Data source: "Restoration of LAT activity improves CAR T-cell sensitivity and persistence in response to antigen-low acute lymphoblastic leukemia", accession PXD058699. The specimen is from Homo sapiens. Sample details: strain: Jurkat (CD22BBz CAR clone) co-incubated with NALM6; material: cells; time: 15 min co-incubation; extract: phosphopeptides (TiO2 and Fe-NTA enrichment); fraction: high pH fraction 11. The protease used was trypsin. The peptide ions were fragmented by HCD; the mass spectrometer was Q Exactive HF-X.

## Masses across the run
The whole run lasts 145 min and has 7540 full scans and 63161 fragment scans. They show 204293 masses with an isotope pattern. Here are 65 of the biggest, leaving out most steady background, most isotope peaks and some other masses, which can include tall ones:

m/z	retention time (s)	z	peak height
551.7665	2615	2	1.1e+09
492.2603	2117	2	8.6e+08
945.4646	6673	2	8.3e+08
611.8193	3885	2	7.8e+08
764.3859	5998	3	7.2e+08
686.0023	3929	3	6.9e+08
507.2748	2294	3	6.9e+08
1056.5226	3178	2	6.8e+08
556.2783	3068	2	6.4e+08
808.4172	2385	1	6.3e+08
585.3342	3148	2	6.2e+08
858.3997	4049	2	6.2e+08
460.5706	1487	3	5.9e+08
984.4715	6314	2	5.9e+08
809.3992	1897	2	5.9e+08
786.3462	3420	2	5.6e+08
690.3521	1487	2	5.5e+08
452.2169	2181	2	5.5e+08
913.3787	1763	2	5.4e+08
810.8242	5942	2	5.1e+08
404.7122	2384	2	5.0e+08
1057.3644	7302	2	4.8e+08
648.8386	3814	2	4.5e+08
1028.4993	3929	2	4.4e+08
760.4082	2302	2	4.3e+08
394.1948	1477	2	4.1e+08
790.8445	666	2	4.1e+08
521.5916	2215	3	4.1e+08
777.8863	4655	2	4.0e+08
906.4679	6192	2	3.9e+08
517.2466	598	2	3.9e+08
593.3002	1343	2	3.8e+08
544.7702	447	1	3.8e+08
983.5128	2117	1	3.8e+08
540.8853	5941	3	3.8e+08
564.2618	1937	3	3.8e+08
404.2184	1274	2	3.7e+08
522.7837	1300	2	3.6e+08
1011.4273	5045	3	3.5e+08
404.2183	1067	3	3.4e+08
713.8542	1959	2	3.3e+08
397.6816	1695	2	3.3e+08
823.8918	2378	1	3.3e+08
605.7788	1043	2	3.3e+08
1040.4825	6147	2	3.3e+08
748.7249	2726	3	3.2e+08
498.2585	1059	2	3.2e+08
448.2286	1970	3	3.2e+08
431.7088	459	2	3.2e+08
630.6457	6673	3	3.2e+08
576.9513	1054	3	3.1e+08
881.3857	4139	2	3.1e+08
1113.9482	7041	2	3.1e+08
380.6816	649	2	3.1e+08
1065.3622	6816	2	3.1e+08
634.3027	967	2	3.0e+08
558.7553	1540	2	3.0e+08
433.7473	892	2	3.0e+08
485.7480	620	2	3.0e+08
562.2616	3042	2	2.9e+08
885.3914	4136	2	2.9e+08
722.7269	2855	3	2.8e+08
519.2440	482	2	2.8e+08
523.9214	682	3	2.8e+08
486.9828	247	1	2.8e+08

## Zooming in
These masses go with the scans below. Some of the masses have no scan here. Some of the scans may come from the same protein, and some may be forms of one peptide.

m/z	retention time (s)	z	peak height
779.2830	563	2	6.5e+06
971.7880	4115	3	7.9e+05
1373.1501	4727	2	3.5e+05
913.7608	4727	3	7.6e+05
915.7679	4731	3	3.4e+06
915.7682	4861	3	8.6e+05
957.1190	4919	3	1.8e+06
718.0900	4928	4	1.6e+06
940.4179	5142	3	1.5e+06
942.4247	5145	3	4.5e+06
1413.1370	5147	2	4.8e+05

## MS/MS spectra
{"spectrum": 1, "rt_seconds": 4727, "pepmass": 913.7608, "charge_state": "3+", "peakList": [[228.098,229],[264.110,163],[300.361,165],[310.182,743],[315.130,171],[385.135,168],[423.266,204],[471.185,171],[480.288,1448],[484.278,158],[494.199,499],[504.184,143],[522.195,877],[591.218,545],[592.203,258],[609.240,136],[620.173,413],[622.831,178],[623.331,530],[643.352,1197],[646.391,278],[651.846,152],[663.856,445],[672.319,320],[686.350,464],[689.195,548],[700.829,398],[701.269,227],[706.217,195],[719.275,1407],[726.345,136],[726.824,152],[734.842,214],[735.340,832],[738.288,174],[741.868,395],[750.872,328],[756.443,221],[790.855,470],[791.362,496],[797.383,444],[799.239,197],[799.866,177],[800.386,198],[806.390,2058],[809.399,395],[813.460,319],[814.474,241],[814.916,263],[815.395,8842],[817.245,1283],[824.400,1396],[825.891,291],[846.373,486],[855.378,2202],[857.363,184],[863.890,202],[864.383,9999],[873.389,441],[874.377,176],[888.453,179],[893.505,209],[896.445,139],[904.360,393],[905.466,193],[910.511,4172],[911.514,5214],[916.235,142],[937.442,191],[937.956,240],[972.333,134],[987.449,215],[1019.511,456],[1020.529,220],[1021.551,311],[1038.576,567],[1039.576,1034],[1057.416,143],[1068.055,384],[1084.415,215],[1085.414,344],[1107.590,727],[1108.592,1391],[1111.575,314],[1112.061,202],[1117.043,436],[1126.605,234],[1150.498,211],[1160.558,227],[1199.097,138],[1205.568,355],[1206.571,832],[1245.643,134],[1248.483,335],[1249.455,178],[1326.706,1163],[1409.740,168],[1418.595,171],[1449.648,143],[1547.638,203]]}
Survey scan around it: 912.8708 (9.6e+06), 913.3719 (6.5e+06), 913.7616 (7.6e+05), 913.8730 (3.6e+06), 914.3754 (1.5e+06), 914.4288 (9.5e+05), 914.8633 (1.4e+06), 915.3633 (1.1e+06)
Proposed sequence: GSTSSSPYVAASHT[+79.9663]PPINGSDSILGTR
Confidence in the match: 75%
Runners-up: GSTSSSPYVAAS[+79.9663]HTPPINGSDSILGTR (10%)
These differ only in where the modification sits.
From: Transcription factor 12 (TCF12, Q99081)
What each peak is (first sequence): y6 = 646.391; y9 = 905.466; y10 = 1019.511; y13 = 1326.706; y13^2+ = 663.856; y21^2+ = 1117.043; y22^2+ = 1160.558; b10 = 937.442; y9-NH3 = 888.453; y14-H3PO4 = 1409.740; y21-H3PO4^2+ = 1068.055; y22-H3PO4^2+ = 1111.575; b3-H2O = 228.098; b4-H2O = 315.130

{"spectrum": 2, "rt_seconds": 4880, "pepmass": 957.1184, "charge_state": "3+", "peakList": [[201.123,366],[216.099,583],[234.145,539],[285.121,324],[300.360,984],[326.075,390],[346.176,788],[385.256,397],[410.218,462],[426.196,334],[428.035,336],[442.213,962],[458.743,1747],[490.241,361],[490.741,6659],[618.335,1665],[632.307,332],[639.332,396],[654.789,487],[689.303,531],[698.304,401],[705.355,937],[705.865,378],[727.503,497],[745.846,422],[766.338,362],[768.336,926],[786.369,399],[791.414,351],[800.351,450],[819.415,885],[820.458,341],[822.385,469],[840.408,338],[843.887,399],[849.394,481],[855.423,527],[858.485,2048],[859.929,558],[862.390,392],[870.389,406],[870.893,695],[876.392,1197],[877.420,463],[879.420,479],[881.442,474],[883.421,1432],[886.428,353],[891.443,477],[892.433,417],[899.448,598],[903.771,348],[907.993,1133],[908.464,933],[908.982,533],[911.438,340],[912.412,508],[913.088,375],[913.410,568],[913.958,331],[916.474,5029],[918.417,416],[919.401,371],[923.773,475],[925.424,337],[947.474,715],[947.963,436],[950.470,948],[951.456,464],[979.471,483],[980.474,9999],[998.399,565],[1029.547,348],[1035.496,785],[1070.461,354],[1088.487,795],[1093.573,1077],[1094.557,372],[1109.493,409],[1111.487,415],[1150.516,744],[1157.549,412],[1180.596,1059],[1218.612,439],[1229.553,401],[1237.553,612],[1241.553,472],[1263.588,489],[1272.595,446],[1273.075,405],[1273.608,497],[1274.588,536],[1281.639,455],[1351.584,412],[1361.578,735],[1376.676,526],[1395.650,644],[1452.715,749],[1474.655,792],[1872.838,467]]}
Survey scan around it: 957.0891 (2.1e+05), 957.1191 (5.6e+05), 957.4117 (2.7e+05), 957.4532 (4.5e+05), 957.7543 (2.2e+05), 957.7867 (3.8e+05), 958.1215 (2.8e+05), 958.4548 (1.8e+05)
Proposed sequence: LSYPPHSVS[+79.9663]PTDINTSLPPM[+15.9949]SSFHR[+6.0201]
Confidence in the match: 85%
Runners-up: LSYPPHSVSPT[+79.9663]DINTSLPPM[+15.9949]SSFHR[+6.0201] (5%)
These differ only in where the modification sits.
From: Transcription factor 12 (TCF12, Q99081)
What each peak is (first sequence): y5 = 639.332; y6 = 786.369; y7 = 883.421; y7^2+ = 442.213; y8 = 980.474; y8^2+ = 490.741; y10 = 1180.596; y11 = 1281.639; b2 = 201.123; b12 = 1361.578; b13 = 1474.655; y7-CH4SO^2+ = 410.218; y8-CH4SO = 916.474; y8-CH4SO^2+ = 458.743; b3-H2O = 346.176; b9-H3PO4 = 950.470; b12-H3PO4^2+ = 632.307; b13-H3PO4 = 1376.676; b17-NH3 = 1872.838; b21-H2O^2+ = 1150.516

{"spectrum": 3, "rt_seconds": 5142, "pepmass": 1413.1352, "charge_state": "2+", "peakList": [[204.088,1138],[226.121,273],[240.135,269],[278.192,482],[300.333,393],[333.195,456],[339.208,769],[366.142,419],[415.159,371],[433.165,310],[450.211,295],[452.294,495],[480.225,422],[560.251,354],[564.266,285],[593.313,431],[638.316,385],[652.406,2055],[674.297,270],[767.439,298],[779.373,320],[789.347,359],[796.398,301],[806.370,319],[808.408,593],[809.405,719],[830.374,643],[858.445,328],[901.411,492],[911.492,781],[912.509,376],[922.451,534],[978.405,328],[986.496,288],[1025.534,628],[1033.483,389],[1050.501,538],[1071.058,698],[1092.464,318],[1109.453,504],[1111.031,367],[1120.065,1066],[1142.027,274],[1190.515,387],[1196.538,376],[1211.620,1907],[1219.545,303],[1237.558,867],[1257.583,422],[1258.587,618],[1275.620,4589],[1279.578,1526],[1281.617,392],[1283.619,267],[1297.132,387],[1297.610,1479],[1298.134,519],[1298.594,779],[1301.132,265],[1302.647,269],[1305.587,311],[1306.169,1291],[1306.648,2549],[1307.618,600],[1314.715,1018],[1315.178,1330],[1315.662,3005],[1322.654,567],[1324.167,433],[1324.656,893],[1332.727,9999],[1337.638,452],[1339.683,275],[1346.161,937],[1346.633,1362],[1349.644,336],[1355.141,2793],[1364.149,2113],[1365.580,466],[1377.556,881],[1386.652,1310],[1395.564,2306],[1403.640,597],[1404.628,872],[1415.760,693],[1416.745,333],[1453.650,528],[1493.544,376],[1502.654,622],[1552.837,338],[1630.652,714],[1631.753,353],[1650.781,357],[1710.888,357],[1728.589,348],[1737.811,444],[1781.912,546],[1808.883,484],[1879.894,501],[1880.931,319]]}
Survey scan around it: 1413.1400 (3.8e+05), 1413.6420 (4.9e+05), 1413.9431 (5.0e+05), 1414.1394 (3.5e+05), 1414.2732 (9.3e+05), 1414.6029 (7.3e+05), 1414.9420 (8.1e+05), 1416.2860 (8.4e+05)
Proposed sequence: GSTSSS[+79.9663]PYVAASHT[+79.9663]PPINGSDSILGTR[+6.0201]
Confidence in the match: 30%
Runners-up: GS[+79.9663]TSSSPYVAASHT[+79.9663]PPINGSDSILGTR[+6.0201] (25%); GSTS[+79.9663]SSPYVAASHT[+79.9663]PPINGSDSILGTR[+6.0201] (20%); GSTSS[+79.9663]SPYVAASHT[+79.9663]PPINGSDSILGTR[+6.0201] (10%); anything else (15%)
These differ only in where the modification sits.
From: Transcription factor 12 (TCF12, Q99081)
What each peak is (first sequence): y3 = 339.208; y4 = 452.294; y6 = 652.406; y7 = 767.439; y9 = 911.492; y10 = 1025.534; y13 = 1332.727; y15 = 1650.781; y16 = 1737.811; y17 = 1808.883; y18 = 1879.894; y21^2+ = 1120.065; b14 = 1493.544; y13-H2O = 1314.715; y14-H3PO4 = 1415.760; y15-H3PO4 = 1552.837; y17-H3PO4 = 1710.888; y18-H3PO4 = 1781.912; y21-H3PO4^2+ = 1071.058; y21-H2O^2+ = 1111.031; b14-H3PO4 = 1395.564; precursor-H3PO4^2+ = 1364.149; precursor-NH3^2+ = 1404.628

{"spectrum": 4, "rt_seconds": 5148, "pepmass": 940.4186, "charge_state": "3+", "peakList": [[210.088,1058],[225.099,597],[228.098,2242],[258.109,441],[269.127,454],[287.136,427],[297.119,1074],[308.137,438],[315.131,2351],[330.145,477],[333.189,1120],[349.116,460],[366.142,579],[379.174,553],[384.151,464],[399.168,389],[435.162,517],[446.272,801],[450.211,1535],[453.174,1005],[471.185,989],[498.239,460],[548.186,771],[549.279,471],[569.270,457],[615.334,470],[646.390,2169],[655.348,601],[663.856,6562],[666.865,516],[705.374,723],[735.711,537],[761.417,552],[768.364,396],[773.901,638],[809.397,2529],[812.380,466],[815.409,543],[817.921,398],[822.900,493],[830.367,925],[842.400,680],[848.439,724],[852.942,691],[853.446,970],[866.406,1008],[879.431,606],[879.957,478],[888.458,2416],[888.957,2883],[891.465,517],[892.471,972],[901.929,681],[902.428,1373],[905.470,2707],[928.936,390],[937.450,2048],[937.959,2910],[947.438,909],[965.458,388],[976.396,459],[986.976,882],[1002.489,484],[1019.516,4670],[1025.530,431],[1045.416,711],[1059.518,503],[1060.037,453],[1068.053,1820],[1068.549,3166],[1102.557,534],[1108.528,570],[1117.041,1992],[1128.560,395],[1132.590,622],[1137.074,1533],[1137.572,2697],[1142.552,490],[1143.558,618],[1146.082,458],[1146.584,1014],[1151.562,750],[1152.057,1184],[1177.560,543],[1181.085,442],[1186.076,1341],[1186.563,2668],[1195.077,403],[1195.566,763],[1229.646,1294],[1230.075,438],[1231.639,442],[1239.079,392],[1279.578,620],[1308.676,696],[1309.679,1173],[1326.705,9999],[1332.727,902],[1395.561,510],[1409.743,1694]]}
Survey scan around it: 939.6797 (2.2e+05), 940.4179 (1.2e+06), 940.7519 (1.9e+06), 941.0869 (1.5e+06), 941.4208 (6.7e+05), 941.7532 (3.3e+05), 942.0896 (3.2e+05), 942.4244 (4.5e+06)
Proposed sequence: GSTSSS[+79.9663]PYVAASHT[+79.9663]PPINGSDSILGTR
Confidence in the match: 80%
Runners-up: GSTSS[+79.9663]SPYVAASHT[+79.9663]PPINGSDSILGTR (5%); anything else (15%)
These differ only in where the modification sits.
From: Transcription factor 12 (TCF12, Q99081)
What each peak is (first sequence): y3 = 333.189; y4 = 446.272; y6 = 646.390; y7 = 761.417; y8 = 848.439; y9 = 905.470; y10 = 1019.516; y11 = 1132.590; y12 = 1229.646; y12^2+ = 615.334; y13 = 1326.705; y13^2+ = 663.856; y15^2+ = 822.900; y16^2+ = 866.406; y17^2+ = 901.929; y18^2+ = 937.450; y19^2+ = 986.976; y21^2+ = 1117.041; y9-NH3 = 888.458; y10-NH3 = 1002.489; y13-H2O = 1308.676; y13-NH3 = 1309.679; y13-NH3^2+ = 655.348; y14-H3PO4 = 1409.743; y14-H3PO4^2+ = 705.374; y15-H3PO4^2+ = 773.901; y17-H3PO4^2+ = 852.942; y18-NH3^2+ = 928.936; y20-H2O^2+ = 1059.518; y21-H3PO4^2+ = 1068.053; y21-NH3^2+ = 1108.528; y22-H3PO4^2+ = 1151.562; y23-H3PO4^2+ = 1195.077; b3-H2O = 228.098; b4-H2O = 315.131; b14-H3PO4 = 1395.561; int SH = 225.099; y17-H3PO4^2+ isotope = 853.446; y17^2+ isotope = 902.428; y18^2+ isotope = 937.959; y21-H3PO4^2+ isotope = 1068.549; y22-H3PO4^2+ isotope = 1152.057

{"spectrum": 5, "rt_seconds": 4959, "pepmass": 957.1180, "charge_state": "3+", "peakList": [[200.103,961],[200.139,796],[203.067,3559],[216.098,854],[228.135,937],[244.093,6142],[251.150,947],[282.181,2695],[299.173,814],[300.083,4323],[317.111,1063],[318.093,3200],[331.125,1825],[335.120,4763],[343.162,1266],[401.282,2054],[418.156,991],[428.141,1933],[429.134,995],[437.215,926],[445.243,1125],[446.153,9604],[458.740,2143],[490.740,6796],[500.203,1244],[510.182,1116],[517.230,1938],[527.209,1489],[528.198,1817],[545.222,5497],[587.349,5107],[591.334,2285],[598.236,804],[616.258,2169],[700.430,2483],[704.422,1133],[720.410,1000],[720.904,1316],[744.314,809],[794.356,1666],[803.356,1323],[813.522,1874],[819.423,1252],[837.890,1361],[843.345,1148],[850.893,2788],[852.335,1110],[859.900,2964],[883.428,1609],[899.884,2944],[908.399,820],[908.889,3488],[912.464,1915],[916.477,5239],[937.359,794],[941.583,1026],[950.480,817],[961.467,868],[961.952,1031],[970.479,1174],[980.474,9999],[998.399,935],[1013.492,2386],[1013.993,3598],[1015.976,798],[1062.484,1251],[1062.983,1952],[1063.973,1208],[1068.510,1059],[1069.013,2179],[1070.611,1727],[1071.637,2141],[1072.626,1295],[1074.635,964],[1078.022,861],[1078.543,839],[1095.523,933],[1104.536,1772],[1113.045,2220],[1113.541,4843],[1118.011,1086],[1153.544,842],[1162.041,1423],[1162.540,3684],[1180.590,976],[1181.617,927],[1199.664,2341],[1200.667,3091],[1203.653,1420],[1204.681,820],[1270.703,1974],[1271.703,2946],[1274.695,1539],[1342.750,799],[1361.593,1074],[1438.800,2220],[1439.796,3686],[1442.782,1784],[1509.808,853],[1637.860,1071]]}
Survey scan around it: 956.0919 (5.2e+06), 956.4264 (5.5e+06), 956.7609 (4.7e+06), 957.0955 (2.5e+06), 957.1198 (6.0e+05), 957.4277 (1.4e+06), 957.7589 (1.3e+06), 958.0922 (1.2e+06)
Proposed sequence: LS[+79.9663]YPPHSVSPTDINTSLPPM[+15.9949]SSFHR[+6.0201]
Confidence in the match: 25%
Runners-up: LSYPPHSVS[+79.9663]PTDINTSLPPM[+15.9949]SSFHR[+6.0201] (15%); LSYPPHS[+79.9663]VSPTDINTSLPPM[+15.9949]SSFHR[+6.0201] (10%); anything else (50%)
These differ only in where the modification sits.
From: Transcription factor 12 (TCF12, Q99081), if the peptide is right
What each peak is (first sequence): y7 = 883.428; y8 = 980.474; y8^2+ = 490.740; y10 = 1180.590; b12 = 1361.593; y7-CH4SO = 819.423; y8-CH4SO = 916.477; y8-CH4SO^2+ = 458.740; b9-H3PO4 = 950.480

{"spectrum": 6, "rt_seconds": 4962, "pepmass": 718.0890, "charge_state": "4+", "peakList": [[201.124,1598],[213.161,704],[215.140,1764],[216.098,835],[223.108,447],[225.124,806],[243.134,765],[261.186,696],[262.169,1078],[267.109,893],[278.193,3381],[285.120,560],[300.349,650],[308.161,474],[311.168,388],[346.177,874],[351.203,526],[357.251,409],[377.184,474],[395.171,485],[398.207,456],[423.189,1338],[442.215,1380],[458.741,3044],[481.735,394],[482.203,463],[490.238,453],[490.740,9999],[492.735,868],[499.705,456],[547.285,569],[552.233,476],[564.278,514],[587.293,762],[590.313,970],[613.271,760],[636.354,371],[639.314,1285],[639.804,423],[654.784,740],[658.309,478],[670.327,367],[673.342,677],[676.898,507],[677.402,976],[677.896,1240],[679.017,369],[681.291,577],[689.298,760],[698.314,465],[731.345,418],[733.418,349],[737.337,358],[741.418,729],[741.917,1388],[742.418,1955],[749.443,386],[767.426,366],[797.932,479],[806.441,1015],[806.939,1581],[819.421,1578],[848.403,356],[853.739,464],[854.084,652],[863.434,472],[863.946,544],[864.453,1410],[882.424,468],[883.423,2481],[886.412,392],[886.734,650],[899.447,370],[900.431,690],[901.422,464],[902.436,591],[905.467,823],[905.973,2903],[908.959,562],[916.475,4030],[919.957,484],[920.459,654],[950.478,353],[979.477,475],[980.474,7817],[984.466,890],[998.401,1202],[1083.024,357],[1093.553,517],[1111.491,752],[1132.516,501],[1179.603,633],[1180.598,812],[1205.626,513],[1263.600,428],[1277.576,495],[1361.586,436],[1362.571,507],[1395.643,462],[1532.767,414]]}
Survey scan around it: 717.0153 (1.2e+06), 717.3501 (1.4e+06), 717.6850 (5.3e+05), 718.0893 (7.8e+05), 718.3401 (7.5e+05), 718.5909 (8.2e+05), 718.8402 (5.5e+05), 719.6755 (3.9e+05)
Same neutral mass as scan 2, at another charge. Shared peaks include that scan's b2, b12, y7, y7^2+, y8, y8^2+ and y10.
Proposed sequence: LSYPPHSVS[+79.9663]PTDINTSLPPM[+15.9949]SSFHR[+6.0201]
Confidence in the match: 60%
Runners-up: LSYPPHS[+79.9663]VSPTDINTSLPPM[+15.9949]SSFHR[+6.0201] (20%); LSYPPHSVSPT[+79.9663]DINTSLPPM[+15.9949]SSFHR[+6.0201] (5%); anything else (15%)
These differ only in where the modification sits.
From: Transcription factor 12 (TCF12, Q99081)
What each peak is (first sequence): y7 = 883.423; y7^2+ = 442.215; y8 = 980.474; y8^2+ = 490.740; y9 = 1093.553; y9^2+ = 547.285; y10 = 1180.598; b2 = 201.124; b12 = 1361.586; b12^2+ = 681.291; y5-H2O^2+ = 311.168; y7-CH4SO = 819.421; y8-CH4SO = 916.475; y8-CH4SO^2+ = 458.741; y8-H2O^2+ = 481.735; y16-H2O^2+ = 902.436; b3-H2O = 346.177; b8-H2O = 863.434; b9-H3PO4 = 950.478; b12-H3PO4 = 1263.600

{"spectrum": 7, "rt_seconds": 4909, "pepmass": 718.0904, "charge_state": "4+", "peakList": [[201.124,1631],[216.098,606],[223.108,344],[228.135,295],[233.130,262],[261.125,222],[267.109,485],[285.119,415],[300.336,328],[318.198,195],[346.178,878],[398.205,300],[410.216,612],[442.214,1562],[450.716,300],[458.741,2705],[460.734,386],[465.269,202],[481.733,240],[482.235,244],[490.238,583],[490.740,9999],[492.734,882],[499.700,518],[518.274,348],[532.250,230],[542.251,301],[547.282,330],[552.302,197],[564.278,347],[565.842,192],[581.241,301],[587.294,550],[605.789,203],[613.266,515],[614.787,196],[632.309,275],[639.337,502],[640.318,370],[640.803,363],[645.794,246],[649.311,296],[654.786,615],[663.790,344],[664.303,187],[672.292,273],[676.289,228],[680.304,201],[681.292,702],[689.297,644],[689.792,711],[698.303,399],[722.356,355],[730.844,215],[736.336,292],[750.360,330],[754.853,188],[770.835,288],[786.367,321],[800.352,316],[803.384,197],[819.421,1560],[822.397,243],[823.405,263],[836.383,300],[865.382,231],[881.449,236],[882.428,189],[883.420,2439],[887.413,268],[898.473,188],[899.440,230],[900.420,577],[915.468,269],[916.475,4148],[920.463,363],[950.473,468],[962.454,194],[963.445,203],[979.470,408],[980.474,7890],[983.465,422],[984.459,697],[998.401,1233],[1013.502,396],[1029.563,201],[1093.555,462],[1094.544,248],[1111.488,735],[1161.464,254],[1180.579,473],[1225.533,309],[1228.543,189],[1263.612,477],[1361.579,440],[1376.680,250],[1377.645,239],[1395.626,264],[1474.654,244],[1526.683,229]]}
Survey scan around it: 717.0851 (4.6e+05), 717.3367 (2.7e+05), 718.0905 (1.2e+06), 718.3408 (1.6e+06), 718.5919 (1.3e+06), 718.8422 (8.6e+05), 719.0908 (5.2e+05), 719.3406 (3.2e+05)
The same neutral mass as scan 2, at another charge and at about the same time. Recurring here: scan 2's b13, y5, y6, y7, y7^2+, y8, y8^2+ and y10.
Proposed sequence: LSYPPHSVS[+79.9663]PTDINTSLPPM[+15.9949]SSFHR[+6.0201]
Confidence in the match: 95%
From: Transcription factor 12 (TCF12, Q99081)
What each peak is: y2 = 318.198; y3 = 465.269; y4 = 552.302; y5 = 639.337; y6 = 786.367; y7 = 883.420; y7^2+ = 442.214; y8 = 980.474; y8^2+ = 490.740; y9 = 1093.555; y9^2+ = 547.282; y10 = 1180.579; b2 = 201.124; b8 = 881.449; b12 = 1361.579; b12^2+ = 681.292; b13 = 1474.654; y7-CH4SO = 819.421; y7-CH4SO^2+ = 410.216; y8-CH4SO = 916.475; y8-H2O = 962.454; y8-NH3 = 963.445; y8-CH4SO^2+ = 458.741; y8-H2O^2+ = 481.733; y9-CH4SO = 1029.563; y14-H2O^2+ = 803.384; b3-H2O = 346.178; b9-H3PO4 = 950.473; b11-H2O = 1228.543; b12-H3PO4 = 1263.612; b12-H3PO4^2+ = 632.309; b12-H2O^2+ = 672.292; b13-H3PO4 = 1376.680; b15-H2O^2+ = 836.383; int NT = 216.098; int IN = 228.135; int YP-CO = 233.130; int YP = 261.125; int PPHSV = 518.274; y8-H2O^2+ isotope = 482.235

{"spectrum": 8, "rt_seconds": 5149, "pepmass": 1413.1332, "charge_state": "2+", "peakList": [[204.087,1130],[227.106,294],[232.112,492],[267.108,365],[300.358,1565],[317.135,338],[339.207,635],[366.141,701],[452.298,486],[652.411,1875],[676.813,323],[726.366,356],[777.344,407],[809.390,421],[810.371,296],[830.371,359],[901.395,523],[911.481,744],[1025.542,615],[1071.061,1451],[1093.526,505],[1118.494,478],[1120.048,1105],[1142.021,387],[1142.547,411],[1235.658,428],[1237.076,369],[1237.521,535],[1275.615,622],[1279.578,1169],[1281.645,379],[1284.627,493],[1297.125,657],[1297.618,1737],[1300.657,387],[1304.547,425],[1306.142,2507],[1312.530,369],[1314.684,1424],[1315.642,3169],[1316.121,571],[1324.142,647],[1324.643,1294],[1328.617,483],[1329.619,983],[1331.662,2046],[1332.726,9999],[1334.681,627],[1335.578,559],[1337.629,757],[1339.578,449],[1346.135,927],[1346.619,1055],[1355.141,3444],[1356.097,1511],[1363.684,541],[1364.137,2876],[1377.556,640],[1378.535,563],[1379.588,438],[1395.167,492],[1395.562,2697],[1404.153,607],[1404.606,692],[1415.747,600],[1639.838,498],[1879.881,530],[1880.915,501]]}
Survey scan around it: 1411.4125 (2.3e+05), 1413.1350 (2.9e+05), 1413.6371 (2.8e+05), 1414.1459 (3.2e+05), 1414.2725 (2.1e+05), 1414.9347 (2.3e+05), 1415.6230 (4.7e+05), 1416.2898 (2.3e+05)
Proposed sequence: GSTSSS[+79.9663]PYVAASHT[+79.9663]PPINGSDSILGTR[+6.0201]
Confidence in the match: 40%
Runners-up: GSTS[+79.9663]SSPYVAASHT[+79.9663]PPINGSDSILGTR[+6.0201] (15%); GS[+79.9663]TSSSPYVAASHT[+79.9663]PPINGSDSILGTR[+6.0201] (15%); GSTSS[+79.9663]SPYVAASHT[+79.9663]PPINGSDSILGTR[+6.0201] (10%); anything else (20%)
These differ only in where the modification sits.
From: Transcription factor 12 (TCF12, Q99081), if the peptide is right
What each peak is (first sequence): y3 = 339.207; y4 = 452.298; y6 = 652.411; y9 = 911.481; y10 = 1025.542; y12 = 1235.658; y13 = 1332.726; y18 = 1879.881; y21^2+ = 1120.048; b13 = 1312.530; y14-H3PO4 = 1415.747; y16-H3PO4 = 1639.838; y21-H3PO4^2+ = 1071.061; b14-H3PO4 = 1395.562; precursor-H3PO4^2+ = 1364.137; precursor-NH3^2+ = 1404.606

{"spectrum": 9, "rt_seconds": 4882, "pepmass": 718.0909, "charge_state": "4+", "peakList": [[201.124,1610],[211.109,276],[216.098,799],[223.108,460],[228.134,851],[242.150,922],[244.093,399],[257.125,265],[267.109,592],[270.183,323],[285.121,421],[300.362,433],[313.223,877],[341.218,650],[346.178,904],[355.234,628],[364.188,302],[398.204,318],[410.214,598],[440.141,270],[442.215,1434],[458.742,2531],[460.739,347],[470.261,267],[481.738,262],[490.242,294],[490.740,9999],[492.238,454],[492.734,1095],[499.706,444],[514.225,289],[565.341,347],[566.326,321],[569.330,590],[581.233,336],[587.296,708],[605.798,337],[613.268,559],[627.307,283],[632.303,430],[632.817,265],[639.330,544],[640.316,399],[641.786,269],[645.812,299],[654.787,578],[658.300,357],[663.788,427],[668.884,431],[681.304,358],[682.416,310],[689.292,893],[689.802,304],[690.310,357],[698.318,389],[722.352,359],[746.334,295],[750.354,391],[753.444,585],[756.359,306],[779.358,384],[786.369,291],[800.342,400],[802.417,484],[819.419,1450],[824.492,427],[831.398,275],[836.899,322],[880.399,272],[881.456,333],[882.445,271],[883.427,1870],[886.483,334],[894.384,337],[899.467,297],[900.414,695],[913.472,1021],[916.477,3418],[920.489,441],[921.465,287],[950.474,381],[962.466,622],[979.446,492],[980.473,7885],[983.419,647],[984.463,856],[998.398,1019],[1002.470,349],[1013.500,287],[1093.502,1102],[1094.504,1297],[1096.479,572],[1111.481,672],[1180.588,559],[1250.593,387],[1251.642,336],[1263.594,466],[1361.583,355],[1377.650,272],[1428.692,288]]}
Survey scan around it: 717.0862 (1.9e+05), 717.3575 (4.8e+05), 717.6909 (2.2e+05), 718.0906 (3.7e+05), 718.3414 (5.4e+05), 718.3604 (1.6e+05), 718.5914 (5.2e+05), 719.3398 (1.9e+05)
The same neutral mass as scan 2, in a different charge state and at about the same time. The peaks in common include that scan's b12, y5, y6, y7, y7^2+, y8, y8^2+ and y10.
Proposed sequence: LSYPPHSVS[+79.9663]PTDINTSLPPM[+15.9949]SSFHR[+6.0201]
Confidence in the match: 85%
Runners-up: anything else (15%)
From: Transcription factor 12 (TCF12, Q99081)
What each peak is: y5 = 639.330; y6 = 786.369; y7 = 883.427; y7^2+ = 442.215; y8 = 980.473; y8^2+ = 490.740; y10 = 1180.588; b2 = 201.124; b3 = 364.188; b8 = 881.456; b12 = 1361.583; b12^2+ = 681.304; y7-CH4SO = 819.419; y7-CH4SO^2+ = 410.214; y8-CH4SO = 916.477; y8-H2O = 962.466; y8-CH4SO^2+ = 458.742; y8-H2O^2+ = 481.738; y11-NH3^2+ = 632.817; b3-H2O = 346.178; b9-H3PO4 = 950.474; b12-H3PO4 = 1263.594; b12-H3PO4^2+ = 632.303

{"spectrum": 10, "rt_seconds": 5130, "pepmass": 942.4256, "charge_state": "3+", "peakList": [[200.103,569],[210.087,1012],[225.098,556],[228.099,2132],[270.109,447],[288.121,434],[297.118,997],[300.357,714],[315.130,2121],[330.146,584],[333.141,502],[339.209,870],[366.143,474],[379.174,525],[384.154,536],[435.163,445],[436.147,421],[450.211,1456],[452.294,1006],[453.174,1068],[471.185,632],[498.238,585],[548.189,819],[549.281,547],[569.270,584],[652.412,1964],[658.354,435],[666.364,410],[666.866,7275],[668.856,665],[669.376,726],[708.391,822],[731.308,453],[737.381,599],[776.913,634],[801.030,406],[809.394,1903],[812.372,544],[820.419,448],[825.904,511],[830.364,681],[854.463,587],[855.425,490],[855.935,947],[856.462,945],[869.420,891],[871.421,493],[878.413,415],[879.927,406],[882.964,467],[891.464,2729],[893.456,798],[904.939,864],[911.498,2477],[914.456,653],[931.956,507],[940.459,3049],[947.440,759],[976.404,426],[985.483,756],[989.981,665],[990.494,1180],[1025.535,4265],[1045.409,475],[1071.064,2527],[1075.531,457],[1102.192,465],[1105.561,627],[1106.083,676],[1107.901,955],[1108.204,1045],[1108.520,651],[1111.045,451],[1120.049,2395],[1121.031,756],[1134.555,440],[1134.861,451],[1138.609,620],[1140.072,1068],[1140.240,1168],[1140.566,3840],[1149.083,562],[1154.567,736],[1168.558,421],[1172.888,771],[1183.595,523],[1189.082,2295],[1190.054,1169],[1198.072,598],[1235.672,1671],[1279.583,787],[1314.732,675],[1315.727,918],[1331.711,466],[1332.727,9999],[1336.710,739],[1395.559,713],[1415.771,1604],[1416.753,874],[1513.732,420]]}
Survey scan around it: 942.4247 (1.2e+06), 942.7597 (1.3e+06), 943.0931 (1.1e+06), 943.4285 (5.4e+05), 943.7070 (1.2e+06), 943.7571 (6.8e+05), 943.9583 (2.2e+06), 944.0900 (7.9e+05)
Proposed sequence: GSTSSS[+79.9663]PYVAASHT[+79.9663]PPINGSDSILGTR[+6.0201]
Confidence in the match: 90%
From: Transcription factor 12 (TCF12, Q99081)
What each peak is: y3 = 339.209; y4 = 452.294; y6 = 652.412; y8 = 854.463; y9 = 911.498; y10 = 1025.535; y12 = 1235.672; y13 = 1332.727; y13^2+ = 666.866; y14 = 1513.732; y15^2+ = 825.904; y16^2+ = 869.420; y17^2+ = 904.939; y18^2+ = 940.459; y21^2+ = 1120.049; b4 = 333.141; y13-NH3^2+ = 658.354; y14-H3PO4 = 1415.771; y14-H3PO4^2+ = 708.391; y15-H3PO4^2+ = 776.913; y18-H3PO4^2+ = 891.464; y21-H3PO4^2+ = 1071.064; y21-H2O^2+ = 1111.045; y22-H3PO4^2+ = 1154.567; y23-H3PO4^2+ = 1198.072; b3-H2O = 228.099; b4-H2O = 315.130; b14-H3PO4 = 1395.559; int SH = 225.098

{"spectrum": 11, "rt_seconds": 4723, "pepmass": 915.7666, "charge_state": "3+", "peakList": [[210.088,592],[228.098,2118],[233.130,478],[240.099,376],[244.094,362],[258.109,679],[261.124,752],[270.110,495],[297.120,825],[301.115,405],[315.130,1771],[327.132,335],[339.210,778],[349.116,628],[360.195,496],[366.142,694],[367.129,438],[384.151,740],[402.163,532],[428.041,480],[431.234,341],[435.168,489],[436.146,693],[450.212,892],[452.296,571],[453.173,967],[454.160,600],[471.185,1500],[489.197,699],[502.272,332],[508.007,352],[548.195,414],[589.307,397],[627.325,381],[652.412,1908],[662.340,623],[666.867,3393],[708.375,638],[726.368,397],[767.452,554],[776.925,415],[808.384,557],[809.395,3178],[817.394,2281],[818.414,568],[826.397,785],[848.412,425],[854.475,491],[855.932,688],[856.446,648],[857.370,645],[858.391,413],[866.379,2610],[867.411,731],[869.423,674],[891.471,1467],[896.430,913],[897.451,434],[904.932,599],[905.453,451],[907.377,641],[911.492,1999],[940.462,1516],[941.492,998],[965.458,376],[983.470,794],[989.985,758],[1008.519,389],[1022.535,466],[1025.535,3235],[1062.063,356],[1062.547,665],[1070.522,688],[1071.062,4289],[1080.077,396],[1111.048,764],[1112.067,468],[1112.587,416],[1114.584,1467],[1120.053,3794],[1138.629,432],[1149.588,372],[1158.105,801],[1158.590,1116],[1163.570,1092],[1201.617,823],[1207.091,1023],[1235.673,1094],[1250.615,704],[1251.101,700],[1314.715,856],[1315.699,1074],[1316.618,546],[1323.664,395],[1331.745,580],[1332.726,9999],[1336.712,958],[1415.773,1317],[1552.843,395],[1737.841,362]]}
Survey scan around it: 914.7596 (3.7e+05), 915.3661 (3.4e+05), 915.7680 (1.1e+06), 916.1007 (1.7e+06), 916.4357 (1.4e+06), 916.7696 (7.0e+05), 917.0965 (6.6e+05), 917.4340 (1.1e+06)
Against scan 10, this peptide measures about 79.98 Da lighter. Shared peaks include that scan's y10, y12, y13, y13^2+, y16^2+, y17^2+, y18^2+ and y21^2+.
Proposed sequence: GSTSSSPYVAASHT[+79.9663]PPINGSDSILGTR[+6.0201]
Confidence in the match: 85%
Runners-up: GSTSSSPYVAAS[+79.9663]HTPPINGSDSILGTR[+6.0201] (10%)
These differ only in where the modification sits.
From: Transcription factor 12 (TCF12, Q99081)
What each peak is (first sequence): y3 = 339.210; y4 = 452.296; y6 = 652.412; y8 = 854.475; y9 = 911.492; y10 = 1025.535; y11 = 1138.629; y12 = 1235.673; y13 = 1332.726; y13^2+ = 666.867; y16 = 1737.841; y16^2+ = 869.423; y17^2+ = 904.932; y18^2+ = 940.462; y19^2+ = 989.985; y21^2+ = 1120.053; y22^2+ = 1163.570; y23^2+ = 1207.091; y24^2+ = 1250.615; y10-NH3 = 1008.519; y13-H2O = 1314.715; y13-NH3 = 1315.699; y14-H3PO4 = 1415.773; y15-H3PO4 = 1552.843; y15-H3PO4^2+ = 776.925; y15-NH3^2+ = 817.394; y17-NH3^2+ = 896.430; y18-H3PO4^2+ = 891.471; y20-H3PO4^2+ = 1022.535; y21-H3PO4^2+ = 1071.062; y21-H2O^2+ = 1111.048; y22-H3PO4^2+ = 1114.584; y23-H3PO4^2+ = 1158.105; y24-H3PO4^2+ = 1201.617; b3-H2O = 228.098; b4-H2O = 315.130; b5-H2O = 402.163; b6-H2O = 489.197; int PY-CO = 233.130; int PY = 261.124; int PYV = 360.195; int PYVA = 431.234; int PYVAA = 502.272

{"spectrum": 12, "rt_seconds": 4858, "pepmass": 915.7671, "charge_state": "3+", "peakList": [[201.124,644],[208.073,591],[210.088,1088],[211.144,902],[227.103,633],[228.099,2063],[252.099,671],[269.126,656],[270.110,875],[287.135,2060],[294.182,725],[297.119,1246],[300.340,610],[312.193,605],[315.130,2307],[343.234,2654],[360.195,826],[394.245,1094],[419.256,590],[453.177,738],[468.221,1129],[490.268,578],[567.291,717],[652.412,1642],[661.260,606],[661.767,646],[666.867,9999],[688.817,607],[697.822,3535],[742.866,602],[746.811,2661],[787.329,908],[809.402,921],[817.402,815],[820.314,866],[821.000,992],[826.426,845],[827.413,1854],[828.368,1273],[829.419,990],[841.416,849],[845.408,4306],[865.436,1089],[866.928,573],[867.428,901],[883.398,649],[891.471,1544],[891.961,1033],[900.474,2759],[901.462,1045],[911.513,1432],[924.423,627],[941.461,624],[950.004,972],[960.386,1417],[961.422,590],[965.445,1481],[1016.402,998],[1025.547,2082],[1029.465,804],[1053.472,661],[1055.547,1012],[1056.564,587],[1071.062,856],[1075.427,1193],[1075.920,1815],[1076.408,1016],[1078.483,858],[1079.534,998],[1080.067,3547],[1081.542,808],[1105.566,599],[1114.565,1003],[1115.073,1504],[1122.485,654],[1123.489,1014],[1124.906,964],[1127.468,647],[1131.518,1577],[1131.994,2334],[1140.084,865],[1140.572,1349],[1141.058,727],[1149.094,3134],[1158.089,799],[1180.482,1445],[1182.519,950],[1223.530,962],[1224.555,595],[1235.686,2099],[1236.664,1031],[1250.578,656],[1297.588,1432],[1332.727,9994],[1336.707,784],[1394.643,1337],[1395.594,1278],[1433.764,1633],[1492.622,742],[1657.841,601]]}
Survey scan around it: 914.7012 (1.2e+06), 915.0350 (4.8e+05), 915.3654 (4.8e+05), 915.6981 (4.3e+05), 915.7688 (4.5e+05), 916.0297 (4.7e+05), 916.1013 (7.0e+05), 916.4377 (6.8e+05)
The same precursor as scan 11, but 2 min later. A modification may sit on another residue here, which would move the fragments between the two sites. Shared peaks include scan 11's y6, y10, y12, y13 and y13^2+.
Proposed sequence: GSTSSS[+79.9663]PYVAASHTPPINGSDSILGTR[+6.0201]
Confidence in the match: 80%
Runners-up: GSTSS[+79.9663]SPYVAASHTPPINGSDSILGTR[+6.0201] (5%); anything else (15%)
These differ only in where the modification sits.
From: Transcription factor 12 (TCF12, Q99081)
What each peak is (first sequence): y6 = 652.412; y10 = 1025.547; y12 = 1235.686; y13 = 1332.727; y13^2+ = 666.867; y14 = 1433.764; y16 = 1657.841; y16^2+ = 829.419; y18^2+ = 900.474; y19^2+ = 950.004; y21^2+ = 1080.067; y24^2+ = 1250.578; y18-H2O^2+ = 891.471; y18-NH3^2+ = 891.961; y21-H2O^2+ = 1071.062; y22-H3PO4^2+ = 1114.565; y23-H3PO4^2+ = 1158.089; b3-H2O = 228.099; b4-H2O = 315.130; b15-H2O = 1492.622; b15-H2O^2+ = 746.811; b25-H2O^2+ = 1223.530; int PYV = 360.195; y22-H3PO4^2+ isotope = 1115.073

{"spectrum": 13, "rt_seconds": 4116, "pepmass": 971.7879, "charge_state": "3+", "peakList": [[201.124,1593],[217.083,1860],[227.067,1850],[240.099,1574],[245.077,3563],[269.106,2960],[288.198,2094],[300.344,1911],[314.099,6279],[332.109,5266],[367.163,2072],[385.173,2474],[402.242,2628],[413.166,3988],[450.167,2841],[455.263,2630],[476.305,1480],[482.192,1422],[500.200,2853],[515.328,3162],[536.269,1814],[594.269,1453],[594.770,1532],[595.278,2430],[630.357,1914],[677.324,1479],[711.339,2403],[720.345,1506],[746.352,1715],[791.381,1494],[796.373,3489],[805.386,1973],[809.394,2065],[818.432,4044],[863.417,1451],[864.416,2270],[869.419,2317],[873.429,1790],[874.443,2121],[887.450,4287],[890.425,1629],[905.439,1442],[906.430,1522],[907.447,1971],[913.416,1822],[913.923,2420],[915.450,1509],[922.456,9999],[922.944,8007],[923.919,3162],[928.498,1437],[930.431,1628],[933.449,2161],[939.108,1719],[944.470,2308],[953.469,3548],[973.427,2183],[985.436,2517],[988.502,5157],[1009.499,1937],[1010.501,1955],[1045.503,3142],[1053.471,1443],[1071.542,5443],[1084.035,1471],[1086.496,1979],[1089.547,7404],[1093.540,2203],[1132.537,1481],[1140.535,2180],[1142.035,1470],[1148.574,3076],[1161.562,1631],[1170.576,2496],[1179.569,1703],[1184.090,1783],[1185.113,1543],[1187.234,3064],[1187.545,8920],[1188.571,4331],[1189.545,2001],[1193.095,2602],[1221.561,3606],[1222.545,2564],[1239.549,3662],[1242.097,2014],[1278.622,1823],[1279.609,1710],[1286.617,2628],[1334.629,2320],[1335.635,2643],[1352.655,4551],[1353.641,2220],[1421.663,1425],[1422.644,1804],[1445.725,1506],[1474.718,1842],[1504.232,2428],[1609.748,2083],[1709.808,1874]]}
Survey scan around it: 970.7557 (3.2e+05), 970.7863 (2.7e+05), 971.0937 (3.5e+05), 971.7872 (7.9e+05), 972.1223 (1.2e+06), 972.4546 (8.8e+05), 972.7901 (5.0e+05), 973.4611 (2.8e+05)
Proposed sequence: EDSVSLNGNHSVLSSTVTTS[+79.9663]STDLNHK[+4.0251]
Confidence in the match: 80%
Runners-up: EDSVSLNGNHSVLSSTVTTSS[+79.9663]TDLNHK[+4.0251] (10%); EDSVSLNGNHSVLSSTVTTSST[+79.9663]DLNHK[+4.0251] (5%)
These differ only in where the modification sits.
From: Transcription factor 12 (TCF12, Q99081)
What each peak is (first sequence): y2 = 288.198; y3 = 402.242; y4 = 515.328; y5 = 630.357; y7 = 818.432; y8 = 985.436; y9 = 1086.496; y10 = 1187.545; y10^2+ = 594.269; y11 = 1286.617; y21^2+ = 1142.035; y23^2+ = 1242.097; b2 = 245.077; b3 = 332.109; b10 = 1053.471; b12 = 1239.549; b13 = 1352.655; b14^2+ = 720.345; y8-H3PO4 = 887.450; y9-H3PO4 = 988.502; y10-H3PO4 = 1089.547; y17-NH3^2+ = 922.456; y23-H3PO4^2+ = 1193.095; b2-H2O = 227.067; b3-H2O = 314.099; b4-H2O = 413.166; b5-H2O = 500.200; b12-H2O = 1221.561; b12-NH3 = 1222.545; b13-H2O = 1334.629; b13-NH3 = 1335.635; b14-H2O = 1421.663; b14-NH3 = 1422.644; b14-H2O^2+ = 711.339; b16-H2O = 1609.748; b16-H2O^2+ = 805.386; b17-NH3 = 1709.808; b18-H2O^2+ = 905.439; b22-H3PO4^2+ = 1093.540; a2 = 217.083; int SL = 201.124; y10^2+ isotope = 594.770

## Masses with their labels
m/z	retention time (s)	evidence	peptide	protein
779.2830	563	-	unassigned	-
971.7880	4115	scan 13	EDSVSLNGNHSVLSSTVTTS[+79.9663]STDLNHK[+4.0251] (site uncertain)	TCF12
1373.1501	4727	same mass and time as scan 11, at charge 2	GSTSSSPYVAASHT[+79.9663]PPINGSDSILGTR[+6.0201] (site uncertain)	TCF12
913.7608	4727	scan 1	GSTSSSPYVAASHT[+79.9663]PPINGSDSILGTR (site uncertain)	TCF12
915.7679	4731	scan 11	GSTSSSPYVAASHT[+79.9663]PPINGSDSILGTR[+6.0201] (site uncertain)	TCF12
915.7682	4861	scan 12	GSTSSS[+79.9663]PYVAASHTPPINGSDSILGTR[+6.0201] (site uncertain)	TCF12
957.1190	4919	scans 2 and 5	LSYPPHSVS[+79.9663]PTDINTSLPPM[+15.9949]SSFHR[+6.0201] (site uncertain)	TCF12
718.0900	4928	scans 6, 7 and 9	LSYPPHSVS[+79.9663]PTDINTSLPPM[+15.9949]SSFHR[+6.0201]	TCF12
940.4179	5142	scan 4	GSTSSS[+79.9663]PYVAASHT[+79.9663]PPINGSDSILGTR (site uncertain)	TCF12
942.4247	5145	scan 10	GSTSSS[+79.9663]PYVAASHT[+79.9663]PPINGSDSILGTR[+6.0201]	TCF12
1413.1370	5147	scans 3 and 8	GSTSSS[+79.9663]PYVAASHT[+79.9663]PPINGSDSILGTR[+6.0201] (only a guess)	TCF12, if the peptide is right

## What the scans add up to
- Scans 1, 2, 3, 4, 6, 7, 9, 10, 11, 12 and 13: 3 peptides of Transcription factor 12 (TCF12, Q99081). These scans cover residues 275-326 and 471-497 of its 682 residues. Scans 5 and 8 may belong here too.